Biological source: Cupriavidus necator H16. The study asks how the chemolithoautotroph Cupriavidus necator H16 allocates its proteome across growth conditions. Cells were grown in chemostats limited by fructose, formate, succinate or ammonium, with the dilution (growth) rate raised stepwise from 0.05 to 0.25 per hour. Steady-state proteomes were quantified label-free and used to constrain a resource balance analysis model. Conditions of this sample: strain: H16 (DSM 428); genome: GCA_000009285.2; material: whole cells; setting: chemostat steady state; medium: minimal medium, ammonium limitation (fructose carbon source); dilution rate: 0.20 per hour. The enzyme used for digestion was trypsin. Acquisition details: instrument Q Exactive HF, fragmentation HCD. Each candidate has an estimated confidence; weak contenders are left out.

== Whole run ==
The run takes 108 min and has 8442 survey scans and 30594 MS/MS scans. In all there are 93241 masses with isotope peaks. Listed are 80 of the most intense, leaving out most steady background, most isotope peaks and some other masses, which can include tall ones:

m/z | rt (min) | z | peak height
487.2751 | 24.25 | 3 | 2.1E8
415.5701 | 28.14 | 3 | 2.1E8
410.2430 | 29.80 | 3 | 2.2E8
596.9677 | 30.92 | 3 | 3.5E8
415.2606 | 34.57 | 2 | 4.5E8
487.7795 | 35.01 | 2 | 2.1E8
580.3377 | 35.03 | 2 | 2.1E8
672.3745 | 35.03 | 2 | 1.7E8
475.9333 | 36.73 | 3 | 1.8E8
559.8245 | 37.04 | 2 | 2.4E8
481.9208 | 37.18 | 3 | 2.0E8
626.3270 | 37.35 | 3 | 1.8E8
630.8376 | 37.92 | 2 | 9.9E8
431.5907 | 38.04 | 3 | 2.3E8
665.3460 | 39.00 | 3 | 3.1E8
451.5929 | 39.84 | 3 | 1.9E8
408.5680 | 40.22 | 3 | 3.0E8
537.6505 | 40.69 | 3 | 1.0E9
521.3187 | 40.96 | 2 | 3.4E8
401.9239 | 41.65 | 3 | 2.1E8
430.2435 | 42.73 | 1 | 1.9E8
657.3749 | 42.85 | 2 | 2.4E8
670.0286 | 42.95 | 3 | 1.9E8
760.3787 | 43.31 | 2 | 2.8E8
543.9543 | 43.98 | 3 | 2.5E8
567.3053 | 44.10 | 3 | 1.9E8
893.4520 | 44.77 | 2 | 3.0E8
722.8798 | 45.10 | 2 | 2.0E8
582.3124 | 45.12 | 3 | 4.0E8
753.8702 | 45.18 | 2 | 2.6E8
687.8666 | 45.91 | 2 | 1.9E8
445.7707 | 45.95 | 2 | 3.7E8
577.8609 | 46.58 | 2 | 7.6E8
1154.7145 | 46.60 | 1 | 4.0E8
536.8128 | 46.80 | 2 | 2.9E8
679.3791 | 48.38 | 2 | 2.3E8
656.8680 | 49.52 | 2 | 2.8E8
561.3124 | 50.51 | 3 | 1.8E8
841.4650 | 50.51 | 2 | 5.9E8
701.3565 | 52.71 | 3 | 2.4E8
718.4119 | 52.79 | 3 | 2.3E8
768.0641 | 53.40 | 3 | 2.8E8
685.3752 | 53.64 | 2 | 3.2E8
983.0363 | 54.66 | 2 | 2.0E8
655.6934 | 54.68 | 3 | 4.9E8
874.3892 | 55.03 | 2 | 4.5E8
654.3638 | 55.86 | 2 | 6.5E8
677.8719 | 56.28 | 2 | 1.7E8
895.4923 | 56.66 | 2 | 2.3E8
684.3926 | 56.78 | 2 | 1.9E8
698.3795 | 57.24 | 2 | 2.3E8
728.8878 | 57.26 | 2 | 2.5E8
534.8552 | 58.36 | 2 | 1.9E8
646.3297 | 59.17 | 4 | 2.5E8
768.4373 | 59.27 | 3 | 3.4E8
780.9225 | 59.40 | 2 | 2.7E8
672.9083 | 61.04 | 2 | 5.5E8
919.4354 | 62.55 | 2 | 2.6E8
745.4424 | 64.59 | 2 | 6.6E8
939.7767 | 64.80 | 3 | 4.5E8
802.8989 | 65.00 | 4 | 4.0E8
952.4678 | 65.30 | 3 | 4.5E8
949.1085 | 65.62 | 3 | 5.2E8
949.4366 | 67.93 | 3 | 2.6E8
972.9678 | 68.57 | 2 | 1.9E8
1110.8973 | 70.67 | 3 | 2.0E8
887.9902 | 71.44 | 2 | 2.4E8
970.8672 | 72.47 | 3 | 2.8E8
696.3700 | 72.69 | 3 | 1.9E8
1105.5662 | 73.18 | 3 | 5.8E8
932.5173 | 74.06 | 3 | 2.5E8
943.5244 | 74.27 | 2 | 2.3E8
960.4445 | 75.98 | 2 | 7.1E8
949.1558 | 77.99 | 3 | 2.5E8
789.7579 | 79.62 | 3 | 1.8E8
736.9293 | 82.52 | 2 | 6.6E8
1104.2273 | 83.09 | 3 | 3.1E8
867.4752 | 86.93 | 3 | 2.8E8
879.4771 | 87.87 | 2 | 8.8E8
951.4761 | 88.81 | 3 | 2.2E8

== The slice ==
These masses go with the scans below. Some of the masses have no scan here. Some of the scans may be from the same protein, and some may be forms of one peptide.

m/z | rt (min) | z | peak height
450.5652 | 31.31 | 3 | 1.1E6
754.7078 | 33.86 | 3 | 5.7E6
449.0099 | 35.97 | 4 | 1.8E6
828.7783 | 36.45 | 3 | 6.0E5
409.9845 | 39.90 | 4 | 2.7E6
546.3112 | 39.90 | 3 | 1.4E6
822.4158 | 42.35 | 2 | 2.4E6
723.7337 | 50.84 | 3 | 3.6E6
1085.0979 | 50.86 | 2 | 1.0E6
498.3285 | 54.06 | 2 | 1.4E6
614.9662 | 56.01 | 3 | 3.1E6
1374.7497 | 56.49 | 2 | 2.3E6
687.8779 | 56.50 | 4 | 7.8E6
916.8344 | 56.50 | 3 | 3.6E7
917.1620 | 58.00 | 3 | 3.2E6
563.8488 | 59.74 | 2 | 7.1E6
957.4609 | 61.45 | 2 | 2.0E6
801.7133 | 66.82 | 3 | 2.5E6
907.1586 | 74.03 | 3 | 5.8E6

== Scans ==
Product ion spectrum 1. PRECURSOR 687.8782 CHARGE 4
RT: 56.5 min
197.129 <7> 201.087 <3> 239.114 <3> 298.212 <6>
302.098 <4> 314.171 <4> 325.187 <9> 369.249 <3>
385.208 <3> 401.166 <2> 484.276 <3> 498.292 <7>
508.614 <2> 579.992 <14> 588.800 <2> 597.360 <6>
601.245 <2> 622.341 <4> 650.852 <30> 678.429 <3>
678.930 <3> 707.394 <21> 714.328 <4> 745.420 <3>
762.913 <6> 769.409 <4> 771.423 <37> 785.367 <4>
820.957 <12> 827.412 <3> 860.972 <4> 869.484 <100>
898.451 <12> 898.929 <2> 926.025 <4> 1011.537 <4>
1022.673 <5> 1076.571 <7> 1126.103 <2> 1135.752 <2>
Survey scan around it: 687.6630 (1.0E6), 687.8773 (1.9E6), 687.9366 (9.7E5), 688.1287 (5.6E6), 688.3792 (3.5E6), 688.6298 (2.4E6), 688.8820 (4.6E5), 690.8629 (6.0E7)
Best hit: AIIAEVGDEIPVQLGGGIRDLNTIER, 99%
From: 1-(5-phosphoribosyl)-5-[(5-phosphoribosylamino)methylideneamino] imidazole-4-carboxamide isomerase (hisA, Q0K692)
What each peak is: 197.129: int. PV, 201.087: int. AE, 298.212: b3+, 302.098: int. GDE, 314.171: int. IAE, 325.187: int. PVQ, 369.249: b4+, 401.166: int. EVGD, 498.292: b5+, 579.992: y16+++, 597.360: b6+, 622.341: y11++, 650.852: y12++, 707.394: y13++, 745.420: y6+, 762.913: y14-NH3++, 769.409: b8+, 771.423: y14++, 820.957: y15++, 860.972: y16-NH3++, 869.484: y16++, 898.451: b9+, 926.025: y17++, 1011.537: b10+, 1076.571: y20++, 1126.103: y21++

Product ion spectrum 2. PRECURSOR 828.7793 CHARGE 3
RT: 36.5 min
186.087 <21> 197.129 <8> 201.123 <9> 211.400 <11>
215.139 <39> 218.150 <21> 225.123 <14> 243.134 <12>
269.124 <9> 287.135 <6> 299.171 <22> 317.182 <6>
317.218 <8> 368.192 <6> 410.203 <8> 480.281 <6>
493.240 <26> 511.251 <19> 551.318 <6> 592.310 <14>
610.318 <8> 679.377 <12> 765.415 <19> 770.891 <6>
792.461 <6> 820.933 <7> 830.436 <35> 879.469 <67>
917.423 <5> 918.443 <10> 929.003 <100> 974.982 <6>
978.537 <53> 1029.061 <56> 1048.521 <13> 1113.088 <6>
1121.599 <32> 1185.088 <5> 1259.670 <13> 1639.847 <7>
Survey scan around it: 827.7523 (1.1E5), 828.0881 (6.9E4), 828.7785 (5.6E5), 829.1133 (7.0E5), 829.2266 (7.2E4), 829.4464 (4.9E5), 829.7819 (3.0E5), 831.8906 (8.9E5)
Best hit: ELGQTVVVENRPGAGGQIGAAYVAK, 99%
From: Probable extra-cytoplasmic solute receptor (H16_B0513, Q0K3W4)
What each peak is: 186.087: int. GQ, 201.123: y2-NH3+, 215.139: a2+, 218.150: y2+, 225.123: b2-H2O+, 243.134: b2+, 269.124: int. GQT-H2O, 287.135: int. GQT, 299.171: int. LGQ, 317.218: y3+, 410.203: b4-H2O+, 480.281: y4+, 511.251: b5-H2O+, 551.318: y5+, 610.318: b6-H2O+, 679.377: y7+, 765.415: y16++, 792.461: y8+, 820.933: y17-H2O++, 879.469: y18++, 929.003: y19++, 978.537: y20++, 1029.061: y21++, 1113.088: y23-NH3++, 1121.599: y23++, 1259.670: y14+

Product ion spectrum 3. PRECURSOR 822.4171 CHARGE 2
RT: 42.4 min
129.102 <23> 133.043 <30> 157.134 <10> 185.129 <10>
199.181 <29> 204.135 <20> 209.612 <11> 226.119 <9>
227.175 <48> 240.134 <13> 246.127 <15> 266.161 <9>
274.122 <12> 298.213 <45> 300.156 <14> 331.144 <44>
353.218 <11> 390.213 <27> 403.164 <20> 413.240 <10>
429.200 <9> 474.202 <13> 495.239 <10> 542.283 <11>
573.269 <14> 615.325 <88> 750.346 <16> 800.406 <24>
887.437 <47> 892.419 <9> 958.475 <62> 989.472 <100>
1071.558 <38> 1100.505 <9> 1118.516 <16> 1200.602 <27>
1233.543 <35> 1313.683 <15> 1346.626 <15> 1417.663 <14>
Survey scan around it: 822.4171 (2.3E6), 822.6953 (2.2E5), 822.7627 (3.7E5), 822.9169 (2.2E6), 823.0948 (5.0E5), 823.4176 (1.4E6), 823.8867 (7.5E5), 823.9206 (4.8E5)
Best hit: VAC(cam)LELASGQPQWGK, 99%
From: Outer membrane protein assembly factor BamB (bamB, Q0K965)
What each peak is: 129.102: y1-H2O+, 133.043: immonium C(cam), 157.134: int. LA-CO, 185.129: int. LA, 204.135: y2+, 226.119: int. QP, 246.127: int. C(cam)L-CO, 274.122: int. C(cam)L, 331.144: b3+, 390.213: y3+, 403.164: int. C(cam)LE, 474.202: int. AC(cam)LE, 573.269: b5+, 615.325: y5+, 800.406: y7+, 887.437: y8+, 958.475: y9+, 1071.558: y10+, 1200.602: y11+, 1313.683: y12+

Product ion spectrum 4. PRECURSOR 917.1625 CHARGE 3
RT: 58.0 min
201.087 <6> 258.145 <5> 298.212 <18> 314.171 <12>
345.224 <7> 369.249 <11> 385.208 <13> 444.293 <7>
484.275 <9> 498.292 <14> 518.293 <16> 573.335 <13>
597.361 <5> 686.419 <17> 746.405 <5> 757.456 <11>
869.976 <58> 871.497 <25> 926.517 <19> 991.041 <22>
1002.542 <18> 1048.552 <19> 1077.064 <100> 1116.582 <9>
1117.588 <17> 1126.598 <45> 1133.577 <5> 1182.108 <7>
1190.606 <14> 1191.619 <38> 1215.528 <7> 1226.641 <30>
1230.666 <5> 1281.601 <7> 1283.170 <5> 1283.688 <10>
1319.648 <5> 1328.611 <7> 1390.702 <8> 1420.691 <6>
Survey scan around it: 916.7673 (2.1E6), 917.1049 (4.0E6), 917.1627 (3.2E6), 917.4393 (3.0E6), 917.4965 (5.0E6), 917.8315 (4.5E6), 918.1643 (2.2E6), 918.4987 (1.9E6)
Compared with scan 1, the neutral mass is about 0.98 Da heavier. Recurring here: scan 1's b3+, b4+, b5+ and b6+. Moved by the same mass, divided by the ion's charge: scan 1's y6+ to 746.405, y16++ to 869.976, y17++ to 926.517, y20++ to 1077.064, y21++ to 1126.598.
Best hit: AIIAEVGDEIPVQLGGGIRDLN(deam)TIER, 85% or none of these, 15%
From: 1-(5-phosphoribosyl)-5-[(5-phosphoribosylamino)methylideneamino] imidazole-4-carboxamide isomerase (hisA, Q0K692)
What each peak is: 201.087: int. AE, 298.212: b3+, 314.171: int. IAE, 369.249: b4+, 498.292: b5+, 518.293: y4+, 597.361: b6+, 746.405: y6+, 869.976: y16++, 926.517: y17++, 991.041: y18++, 1002.542: b20++, 1048.552: y19++, 1077.064: y20++, 1117.588: y21-H2O++, 1126.598: y21++, 1182.108: y22-H2O++, 1226.641: y23++, 1283.170: y24++

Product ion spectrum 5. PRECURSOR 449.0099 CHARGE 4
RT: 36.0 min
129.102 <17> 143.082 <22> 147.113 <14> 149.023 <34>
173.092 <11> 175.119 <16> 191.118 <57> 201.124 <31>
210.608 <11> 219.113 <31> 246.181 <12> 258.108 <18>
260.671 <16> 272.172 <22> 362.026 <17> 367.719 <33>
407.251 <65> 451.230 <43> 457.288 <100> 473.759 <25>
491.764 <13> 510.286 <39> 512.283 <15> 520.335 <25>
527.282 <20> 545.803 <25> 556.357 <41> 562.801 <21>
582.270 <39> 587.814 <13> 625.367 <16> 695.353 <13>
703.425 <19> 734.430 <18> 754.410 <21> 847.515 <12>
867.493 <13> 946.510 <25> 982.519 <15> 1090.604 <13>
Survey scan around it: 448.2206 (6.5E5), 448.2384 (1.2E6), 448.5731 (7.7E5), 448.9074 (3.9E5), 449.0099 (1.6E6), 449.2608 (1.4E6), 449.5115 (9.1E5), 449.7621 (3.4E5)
Best hit: RLHLVDLN(deam)GAFVGKPR, 90%
From: 1-(5-phosphoribosyl)-5-[(5-phosphoribosylamino)methylideneamino] imidazole-4-carboxamide isomerase (hisA, Q0K692)
What each peak is: 175.119: y1+, 191.118: int. AF-CO, 219.113: int. AF, 260.671: b4++, 272.172: y2+, 367.719: b6++, 407.251: b3+, 457.288: y4+, 473.759: y9++, 510.286: b9++, 520.335: b4+, 545.803: b10++, 556.357: y5+, 587.814: y11++, 703.425: y6+, 734.430: b6+, 847.515: b7+, 946.510: y9+, 1090.604: b10+

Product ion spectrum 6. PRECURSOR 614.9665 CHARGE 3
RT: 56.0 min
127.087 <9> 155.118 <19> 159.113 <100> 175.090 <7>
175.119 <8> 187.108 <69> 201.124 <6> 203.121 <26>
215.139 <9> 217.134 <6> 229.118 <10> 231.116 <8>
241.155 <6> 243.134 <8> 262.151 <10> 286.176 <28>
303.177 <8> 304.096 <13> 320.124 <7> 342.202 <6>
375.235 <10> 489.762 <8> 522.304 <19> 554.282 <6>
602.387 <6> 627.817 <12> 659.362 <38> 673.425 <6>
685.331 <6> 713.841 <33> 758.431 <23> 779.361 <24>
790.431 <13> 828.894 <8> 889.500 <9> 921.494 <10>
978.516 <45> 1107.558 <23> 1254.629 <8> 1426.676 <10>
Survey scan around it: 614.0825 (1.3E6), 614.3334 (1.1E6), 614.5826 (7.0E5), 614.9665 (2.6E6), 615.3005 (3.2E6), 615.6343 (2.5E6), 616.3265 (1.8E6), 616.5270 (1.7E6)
Best hit: SVVMGDFEGYVHFLSR, 99%
From: Outer membrane protein assembly factor BamB (bamB, Q0K965)
What each peak is: 159.113: a2+, 175.119: y1+, 187.108: b2+, 201.124: int. LS, 203.121: int. VM-CO, 231.116: int. VM, 262.151: y2+, 286.176: b3+, 304.096: int. MGD, 320.124: int. GDF, 375.235: y3+, 489.762: y8++, 522.304: y4+, 554.282: y9++, 627.817: y10++, 659.362: y5+, 685.331: y11++, 713.841: y12++, 758.431: y6+, 779.361: y13++, 828.894: y14++, 921.494: y7+, 978.516: y8+, 1107.558: y9+, 1254.629: y10+, 1426.676: y12+

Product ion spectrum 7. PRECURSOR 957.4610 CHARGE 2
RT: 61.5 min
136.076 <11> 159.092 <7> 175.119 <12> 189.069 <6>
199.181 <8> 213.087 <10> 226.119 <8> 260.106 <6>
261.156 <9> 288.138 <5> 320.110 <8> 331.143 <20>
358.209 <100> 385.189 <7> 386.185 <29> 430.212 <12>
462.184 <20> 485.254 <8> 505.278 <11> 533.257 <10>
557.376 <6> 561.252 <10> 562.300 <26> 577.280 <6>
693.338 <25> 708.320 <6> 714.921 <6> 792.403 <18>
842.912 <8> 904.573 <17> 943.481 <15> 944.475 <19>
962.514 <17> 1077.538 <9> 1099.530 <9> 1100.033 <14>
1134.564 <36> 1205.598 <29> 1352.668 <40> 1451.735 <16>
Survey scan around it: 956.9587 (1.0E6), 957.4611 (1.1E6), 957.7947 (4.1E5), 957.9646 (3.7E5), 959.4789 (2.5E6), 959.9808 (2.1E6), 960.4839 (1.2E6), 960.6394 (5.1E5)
Best hit: AAMGMVFAGDGIVMGFPGGK at M+1, 99%
From: Outer membrane protein assembly factor BamB (bamB, Q0K965)
What each peak is: 189.069: int. MG, 260.106: int. AMG, 261.156: y3+, 288.138: int. GMV, 320.110: int. MGM, 331.143: b4+, 358.209: y4+, 462.184: b5+, 505.278: y5+, 533.257: a6+, 561.252: b6+, 562.300: y6+, 693.338: y7+, 708.320: b7+, 792.403: y8+, 962.514: y10+, 1077.538: y11+, 1134.564: y12+, 1205.598: y13+, 1352.668: y14+, 1451.735: y15+

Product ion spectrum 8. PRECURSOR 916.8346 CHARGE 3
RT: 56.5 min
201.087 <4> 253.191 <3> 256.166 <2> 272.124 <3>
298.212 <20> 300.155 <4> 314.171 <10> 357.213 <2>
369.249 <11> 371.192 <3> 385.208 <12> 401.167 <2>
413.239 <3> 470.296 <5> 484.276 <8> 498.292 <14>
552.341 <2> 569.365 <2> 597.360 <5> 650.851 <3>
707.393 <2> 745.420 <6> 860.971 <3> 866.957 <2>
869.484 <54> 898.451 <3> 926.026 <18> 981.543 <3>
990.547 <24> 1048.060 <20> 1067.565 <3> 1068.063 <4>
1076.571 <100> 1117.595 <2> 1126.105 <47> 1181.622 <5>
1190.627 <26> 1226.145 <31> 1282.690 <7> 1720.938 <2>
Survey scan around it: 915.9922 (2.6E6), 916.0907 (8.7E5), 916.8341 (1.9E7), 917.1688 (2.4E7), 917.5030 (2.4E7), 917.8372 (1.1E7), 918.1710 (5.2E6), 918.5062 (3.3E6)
Same neutral mass as scan 1, at another charge and at about the same time. Shared peaks include that scan's b9+, y6+, y12++, y13++, y16++, y17++, y20++ and y21++.
Best hit: AIIAEVGDEIPVQLGGGIRDLNTIER, 90%
From: 1-(5-phosphoribosyl)-5-[(5-phosphoribosylamino)methylideneamino] imidazole-4-carboxamide isomerase (hisA, Q0K692)
What each peak is: 201.087: int. AE, 272.124: int. VGD, 298.212: b3+, 300.155: int. AEV, 314.171: int. IAE, 369.249: b4+, 401.167: int. EVGD, 413.239: int. IAEV, 470.296: a5+, 498.292: b5+, 569.365: a6+, 597.360: b6+, 650.851: y12++, 707.393: y13++, 745.420: y6+, 860.971: y16-NH3++, 869.484: y16++, 898.451: b9+, 926.026: y17++, 981.543: y18-H2O++, 990.547: y18++, 1048.060: y19++, 1067.565: y20-H2O++, 1068.063: y20-NH3++, 1076.571: y20++, 1117.595: y21-NH3++, 1126.105: y21++, 1181.622: y22-H2O++, 1190.627: y22++, 1226.145: y23++, 1282.690: y24++, 1720.938: y16-NH3+

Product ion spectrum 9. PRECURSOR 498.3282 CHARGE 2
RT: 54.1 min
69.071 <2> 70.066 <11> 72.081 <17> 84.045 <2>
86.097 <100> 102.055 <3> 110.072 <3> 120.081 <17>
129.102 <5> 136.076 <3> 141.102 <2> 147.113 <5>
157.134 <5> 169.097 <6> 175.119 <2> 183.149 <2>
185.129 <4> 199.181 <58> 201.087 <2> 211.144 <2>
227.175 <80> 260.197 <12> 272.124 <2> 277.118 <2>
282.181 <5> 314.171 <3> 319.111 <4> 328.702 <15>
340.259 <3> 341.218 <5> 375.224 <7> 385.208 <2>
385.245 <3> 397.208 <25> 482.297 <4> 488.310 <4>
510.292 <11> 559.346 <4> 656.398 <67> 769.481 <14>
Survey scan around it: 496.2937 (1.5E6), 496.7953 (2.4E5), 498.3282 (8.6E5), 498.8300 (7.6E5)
Best hit: LLIPAIDLK, 99%
From: 1-(5-phosphoribosyl)-5-[(5-phosphoribosylamino)methylideneamino] imidazole-4-carboxamide isomerase (hisA, Q0K692)
What each peak is: 70.066: immonium P, 86.097: immonium L/I, 129.102: y1-H2O+, 141.102: int. PA-CO, 147.113: y1+, 157.134: int. AI-CO, 169.097: int. PA, 183.149: int. IP-CO, 185.129: int. AI, 199.181: a2+, 211.144: int. IP, 227.175: b2+, 260.197: y2+, 282.181: int. IPA, 328.702: y6++, 340.259: b3+, 375.224: y3+, 385.245: y7++, 397.208: int. PAID, 488.310: y4+, 510.292: int. PAIDL, 559.346: y5+, 656.398: y6+, 769.481: y7+

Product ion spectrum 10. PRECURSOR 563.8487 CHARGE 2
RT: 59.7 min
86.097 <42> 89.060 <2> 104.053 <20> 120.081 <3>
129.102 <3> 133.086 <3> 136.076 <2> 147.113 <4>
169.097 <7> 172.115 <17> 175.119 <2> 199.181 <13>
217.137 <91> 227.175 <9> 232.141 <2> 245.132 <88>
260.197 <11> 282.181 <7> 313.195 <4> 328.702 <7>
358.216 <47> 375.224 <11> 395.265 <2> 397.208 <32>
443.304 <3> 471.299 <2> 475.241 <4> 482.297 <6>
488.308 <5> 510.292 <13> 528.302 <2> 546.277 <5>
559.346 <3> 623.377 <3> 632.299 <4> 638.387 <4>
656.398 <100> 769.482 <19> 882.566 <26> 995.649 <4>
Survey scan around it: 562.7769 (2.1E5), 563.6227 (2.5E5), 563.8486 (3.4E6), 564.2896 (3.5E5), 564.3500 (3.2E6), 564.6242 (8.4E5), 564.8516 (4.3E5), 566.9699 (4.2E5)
Compared with scan 9, the neutral mass is about 131.04 Da heavier. The peaks in common include scan 9's y1+, y2+, y3+, y4+, y5+, y6+, y6++ and y7+. Shifted by that mass: that scan's b2+ to 358.216 (b3+ here), b3+ to 471.299 (b4+ here).
Best hit: MLLIPAIDLK, 99%
From: 1-(5-phosphoribosyl)-5-[(5-phosphoribosylamino)methylideneamino] imidazole-4-carboxamide isomerase (hisA, Q0K692)
What each peak is: 86.097: immonium L/I, 104.053: immonium M, 129.102: y1-H2O+, 147.113: y1+, 169.097: int. PA, 199.181: int. LL-CO, 217.137: a2+, 227.175: int. LL, 245.132: b2+, 260.197: y2+, 282.181: int. IPA, 328.702: y6++, 358.216: b3+, 375.224: y3+, 395.265: int. LIPA, 397.208: int. PAID, 443.304: a4+, 471.299: b4+, 488.308: y4+, 510.292: int. PAIDL, 559.346: y5+, 638.387: y6-H2O+, 656.398: y6+, 769.482: y7+, 882.566: y8+, 995.649: y9+

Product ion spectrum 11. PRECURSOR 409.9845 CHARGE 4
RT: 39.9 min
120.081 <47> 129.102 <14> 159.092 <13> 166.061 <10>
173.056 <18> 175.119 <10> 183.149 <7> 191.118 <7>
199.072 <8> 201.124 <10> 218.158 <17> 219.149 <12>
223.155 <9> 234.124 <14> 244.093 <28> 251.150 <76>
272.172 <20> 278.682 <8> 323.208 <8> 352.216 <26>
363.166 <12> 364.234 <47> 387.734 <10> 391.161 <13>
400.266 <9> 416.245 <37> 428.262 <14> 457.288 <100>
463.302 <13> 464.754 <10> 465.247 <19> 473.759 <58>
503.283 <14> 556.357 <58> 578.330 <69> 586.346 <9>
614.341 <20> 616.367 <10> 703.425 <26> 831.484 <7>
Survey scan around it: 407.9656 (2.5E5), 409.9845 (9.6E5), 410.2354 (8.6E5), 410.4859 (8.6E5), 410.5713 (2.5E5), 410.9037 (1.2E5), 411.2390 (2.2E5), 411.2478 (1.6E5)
Relative to scan 5, this peptide measures about 156.10 Da lighter. The peaks in common include scan 5's y1+, y2+, y4+, y5+, y6+ and y9++. Moved by the same mass: scan 5's b3+ to 251.150 (b2+ here), b4+ to 364.234 (b3+ here), b6+ to 578.330 (b5+ here).
Best hit: LHLVDLN(deam)GAFVGKPR, 99%
From: 1-(5-phosphoribosyl)-5-[(5-phosphoribosylamino)methylideneamino] imidazole-4-carboxamide isomerase (hisA, Q0K692)
What each peak is: 120.081: immonium F, 173.056: int. N(deam)G, 175.119: y1+, 223.155: a2+, 244.093: int. N(deam)GA, 251.150: b2+, 272.172: y2+, 278.682: y5++, 352.216: y6++, 364.234: b3+, 387.734: y7++, 391.161: int. N(deam)GAF, 400.266: y3+, 416.245: y8++, 457.288: y4+, 463.302: b4+, 465.247: y9-NH3++, 473.759: y9++, 556.357: y5+, 578.330: b5+, 703.425: y6+, 831.484: y8+

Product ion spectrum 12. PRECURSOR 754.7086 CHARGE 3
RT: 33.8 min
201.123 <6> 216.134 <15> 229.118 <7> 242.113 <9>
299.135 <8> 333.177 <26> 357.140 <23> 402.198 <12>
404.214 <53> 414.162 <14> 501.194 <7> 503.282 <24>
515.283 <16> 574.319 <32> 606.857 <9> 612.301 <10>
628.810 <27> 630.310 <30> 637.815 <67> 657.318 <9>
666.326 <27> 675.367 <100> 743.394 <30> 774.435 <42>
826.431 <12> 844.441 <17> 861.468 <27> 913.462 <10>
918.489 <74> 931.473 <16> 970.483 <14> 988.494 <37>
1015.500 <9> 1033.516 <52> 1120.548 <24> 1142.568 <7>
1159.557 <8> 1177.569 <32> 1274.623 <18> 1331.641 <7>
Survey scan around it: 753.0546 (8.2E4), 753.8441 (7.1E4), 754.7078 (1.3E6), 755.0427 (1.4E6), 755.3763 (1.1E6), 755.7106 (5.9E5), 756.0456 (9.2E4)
Best hit: SKADLDLTSGPGSDGSVTAVAGEK, 99%
From: Outer membrane protein assembly factor BamB (bamB, Q0K965)
What each peak is: 201.123: int. VT, 216.134: b2+, 229.118: int. DL, 242.113: int. SGP, 299.135: int. SGPG, 333.177: y3+, 357.140: int. PGSD, 402.198: b4+, 404.214: y4+, 414.162: int. PGSDG, 501.194: int. PGSDGS, 503.282: y5+, 515.283: b5+, 574.319: y6+, 612.301: b6-H2O+, 628.810: y14-H2O++, 630.310: b6+, 637.815: y14++, 657.318: y15-H2O++, 666.326: y15++, 675.367: y7+, 743.394: b7+, 774.435: y8+, 826.431: b8-H2O+, 844.441: b8+, 861.468: y9+, 913.462: b9-H2O+, 918.489: y10+, 931.473: b9+, 970.483: b10-H2O+, 988.494: b10+, 1015.500: y11-H2O+, 1033.516: y11+, 1120.548: y12+, 1142.568: b12+, 1159.557: y13-H2O+, 1177.569: y13+, 1274.623: y14+, 1331.641: y15+

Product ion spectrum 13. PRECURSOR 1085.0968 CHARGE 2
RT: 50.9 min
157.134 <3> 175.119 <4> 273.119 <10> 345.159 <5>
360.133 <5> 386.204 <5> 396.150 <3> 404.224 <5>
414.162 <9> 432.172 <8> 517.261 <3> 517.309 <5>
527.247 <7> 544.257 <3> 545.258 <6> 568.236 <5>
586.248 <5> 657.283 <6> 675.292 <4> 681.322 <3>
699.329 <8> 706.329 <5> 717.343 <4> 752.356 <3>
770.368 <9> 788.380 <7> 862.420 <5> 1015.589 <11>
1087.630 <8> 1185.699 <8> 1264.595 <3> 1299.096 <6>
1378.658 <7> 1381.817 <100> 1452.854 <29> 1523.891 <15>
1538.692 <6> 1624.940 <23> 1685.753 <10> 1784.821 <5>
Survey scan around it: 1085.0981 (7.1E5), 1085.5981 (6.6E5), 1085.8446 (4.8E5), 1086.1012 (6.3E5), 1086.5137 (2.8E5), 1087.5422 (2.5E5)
Best hit: TDGSAITAAPVVAGQTLVIQTR, 90%
From: Outer membrane protein assembly factor BamB (bamB, Q0K965)
What each peak is: 175.119: y1+, 404.224: y3+, 414.162: b5-H2O+, 432.172: b5+, 517.261: a6+, 517.309: y4+, 527.247: b6-H2O+, 545.258: b6+, 699.329: b8-H2O+, 717.343: b8+, 770.368: b9-H2O+, 788.380: b9+, 1015.589: y9+, 1185.699: y11+, 1381.817: y13+, 1452.854: y14+, 1523.891: y15+, 1624.940: y16+

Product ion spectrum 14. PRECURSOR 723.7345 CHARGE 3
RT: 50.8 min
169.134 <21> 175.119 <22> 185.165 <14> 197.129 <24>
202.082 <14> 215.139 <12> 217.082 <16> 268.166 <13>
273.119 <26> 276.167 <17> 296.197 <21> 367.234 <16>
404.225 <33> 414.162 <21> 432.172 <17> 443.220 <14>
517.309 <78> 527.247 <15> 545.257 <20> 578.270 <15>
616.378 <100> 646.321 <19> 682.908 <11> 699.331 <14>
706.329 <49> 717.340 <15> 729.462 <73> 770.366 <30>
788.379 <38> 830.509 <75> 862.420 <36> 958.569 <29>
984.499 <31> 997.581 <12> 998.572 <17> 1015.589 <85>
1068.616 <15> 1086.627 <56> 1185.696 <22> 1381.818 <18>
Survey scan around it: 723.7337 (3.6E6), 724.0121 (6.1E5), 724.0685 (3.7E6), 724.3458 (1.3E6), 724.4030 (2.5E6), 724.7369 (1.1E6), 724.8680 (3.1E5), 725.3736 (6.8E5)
The same neutral mass as scan 13, at another charge and at about the same time. Recurring here: scan 13's b8+, b9+, y1+, y3+, y4+, y9+, y11+ and y13+.
Best hit: TDGSAITAAPVVAGQTLVIQTR, 99%
From: Outer membrane protein assembly factor BamB (bamB, Q0K965)
What each peak is: 169.134: int. PV-CO, 175.119: y1+, 197.129: int. PV, 215.139: int. IT, 217.082: b2+, 268.166: int. APV, 276.167: y2+, 296.197: int. PVV, 367.234: int. APVV, 404.225: y3+, 414.162: b5-H2O+, 432.172: b5+, 517.309: y4+, 527.247: b6-H2O+, 545.257: b6+, 616.378: y5+, 699.331: b8-H2O+, 717.340: b8+, 729.462: y6+, 770.366: b9-H2O+, 788.379: b9+, 830.509: y7+, 958.569: y8+, 984.499: b11+, 997.581: y9-H2O+, 998.572: y9-NH3+, 1015.589: y9+, 1068.616: y10-H2O+, 1086.627: y10+, 1185.696: y11+, 1381.818: y13+

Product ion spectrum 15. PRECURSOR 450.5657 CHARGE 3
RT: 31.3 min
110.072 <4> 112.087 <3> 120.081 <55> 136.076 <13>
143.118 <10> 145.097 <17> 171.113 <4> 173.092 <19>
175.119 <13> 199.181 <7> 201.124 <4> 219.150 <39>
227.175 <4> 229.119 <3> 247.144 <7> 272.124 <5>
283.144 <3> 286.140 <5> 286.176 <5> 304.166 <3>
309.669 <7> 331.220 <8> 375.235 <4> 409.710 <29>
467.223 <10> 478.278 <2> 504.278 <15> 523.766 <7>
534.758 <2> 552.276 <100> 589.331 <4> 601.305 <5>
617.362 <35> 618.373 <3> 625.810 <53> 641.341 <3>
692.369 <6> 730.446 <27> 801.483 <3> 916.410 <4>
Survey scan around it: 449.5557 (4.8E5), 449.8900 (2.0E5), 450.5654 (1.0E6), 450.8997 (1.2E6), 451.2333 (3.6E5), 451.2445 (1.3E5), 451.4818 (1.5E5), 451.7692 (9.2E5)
Best hit: VFGLDAETGERR, 99%
From: Outer membrane protein assembly factor BamB (bamB, Q0K965)
What each peak is: 112.087: immonium R-NH3, 120.081: immonium F, 143.118: int. GL-CO, 171.113: int. GL, 175.119: y1+, 201.124: int. LD-CO, 219.150: a2+, 229.119: int. LD, 247.144: b2+, 286.140: int. GLD, 304.166: b3+, 309.669: y5++, 331.220: y2+, 409.710: y7++, 467.223: y8++, 523.766: y9++, 552.276: y10++, 601.305: y5-NH3+, 625.810: y11++, 916.410: y8-NH3+

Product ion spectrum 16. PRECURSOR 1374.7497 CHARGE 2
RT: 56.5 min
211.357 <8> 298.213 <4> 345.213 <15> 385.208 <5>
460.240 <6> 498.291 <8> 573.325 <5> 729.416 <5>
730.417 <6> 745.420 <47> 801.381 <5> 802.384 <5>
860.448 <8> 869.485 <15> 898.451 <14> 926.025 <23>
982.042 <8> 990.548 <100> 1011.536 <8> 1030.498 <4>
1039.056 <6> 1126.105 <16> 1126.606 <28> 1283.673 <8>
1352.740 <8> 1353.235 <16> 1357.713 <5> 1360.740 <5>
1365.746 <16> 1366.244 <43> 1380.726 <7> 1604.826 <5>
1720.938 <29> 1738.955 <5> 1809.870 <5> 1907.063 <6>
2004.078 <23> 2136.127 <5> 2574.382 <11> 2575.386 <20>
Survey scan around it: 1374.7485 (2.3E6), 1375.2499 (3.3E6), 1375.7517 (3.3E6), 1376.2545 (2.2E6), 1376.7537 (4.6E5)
Same neutral mass as scan 1, in a different charge state and at about the same time. Recurring here: scan 1's b3+, b5+, b9+, b10+, y6+, y16++, y17++ and y21++.
Best hit: AIIAEVGDEIPVQLGGGIRDLNTIER, 90%
From: 1-(5-phosphoribosyl)-5-[(5-phosphoribosylamino)methylideneamino] imidazole-4-carboxamide isomerase (hisA, Q0K692)
What each peak is: 298.213: b3+, 498.291: b5+, 745.420: y6+, 860.448: y7+, 869.485: y16++, 898.451: b9+, 926.025: y17++, 982.042: y18-NH3++, 990.548: y18++, 1011.536: b10+, 1039.056: y19-H2O++, 1126.105: y21++, 1126.606: y21++ 13C, 1283.673: y12-NH3+, 1365.746: precursor-H2O++, 1366.244: precursor-NH3++, 1720.938: y16-NH3+, 2004.078: b20+, 2574.382: b25+, 2575.386: b25+ 13C

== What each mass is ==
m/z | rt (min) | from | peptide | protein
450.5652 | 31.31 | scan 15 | VFGLDAETGERR | bamB
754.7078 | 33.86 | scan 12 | SKADLDLTSGPGSDGSVTAVAGEK | bamB
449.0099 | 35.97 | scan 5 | RLHLVDLN(deam)GAFVGKPR | hisA
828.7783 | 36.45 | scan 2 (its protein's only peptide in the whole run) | ELGQTVVVENRPGAGGQIGAAYVAK | Probable extra-cytoplasmic solute receptor (Q0K3W4) (rests on one peptide)
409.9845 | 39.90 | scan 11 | LHLVDLN(deam)GAFVGKPR | hisA
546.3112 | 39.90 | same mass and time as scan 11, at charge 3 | LHLVDLN(deam)GAFVGKPR | hisA
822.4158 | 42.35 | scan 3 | VAC(cam)LELASGQPQWGK | bamB
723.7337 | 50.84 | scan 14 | TDGSAITAAPVVAGQTLVIQTR | bamB
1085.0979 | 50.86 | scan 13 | TDGSAITAAPVVAGQTLVIQTR | bamB
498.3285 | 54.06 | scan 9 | LLIPAIDLK | hisA
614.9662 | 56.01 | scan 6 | SVVMGDFEGYVHFLSR | bamB
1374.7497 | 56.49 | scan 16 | AIIAEVGDEIPVQLGGGIRDLNTIER | hisA
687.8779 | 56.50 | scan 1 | AIIAEVGDEIPVQLGGGIRDLNTIER | hisA
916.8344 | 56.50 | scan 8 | AIIAEVGDEIPVQLGGGIRDLNTIER | hisA
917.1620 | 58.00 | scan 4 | AIIAEVGDEIPVQLGGGIRDLN(deam)TIER | hisA
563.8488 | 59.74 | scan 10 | MLLIPAIDLK | hisA
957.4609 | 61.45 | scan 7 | AAMGMVFAGDGIVMGFPGGK at M+1 | bamB
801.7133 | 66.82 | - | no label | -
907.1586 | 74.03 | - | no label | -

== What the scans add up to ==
- Scans 1, 4, 5, 8, 9, 10, 11 and 16: 5 peptides of 1-(5-phosphoribosyl)-5-[(5-phosphoribosylamino)methylideneamino] imidazole-4-carboxamide isomerase (hisA, Q0K692). These scans cover residues 1-10, 46-61 and 68-93 of its 248 residues.
- Scans 3, 6, 7, 12, 13, 14 and 15: 6 peptides of Outer membrane protein assembly factor BamB (bamB, Q0K965). These scans cover residues 104-127, 169-180, 194-213, 265-279, 334-349 and 360-381 of its 391 residues.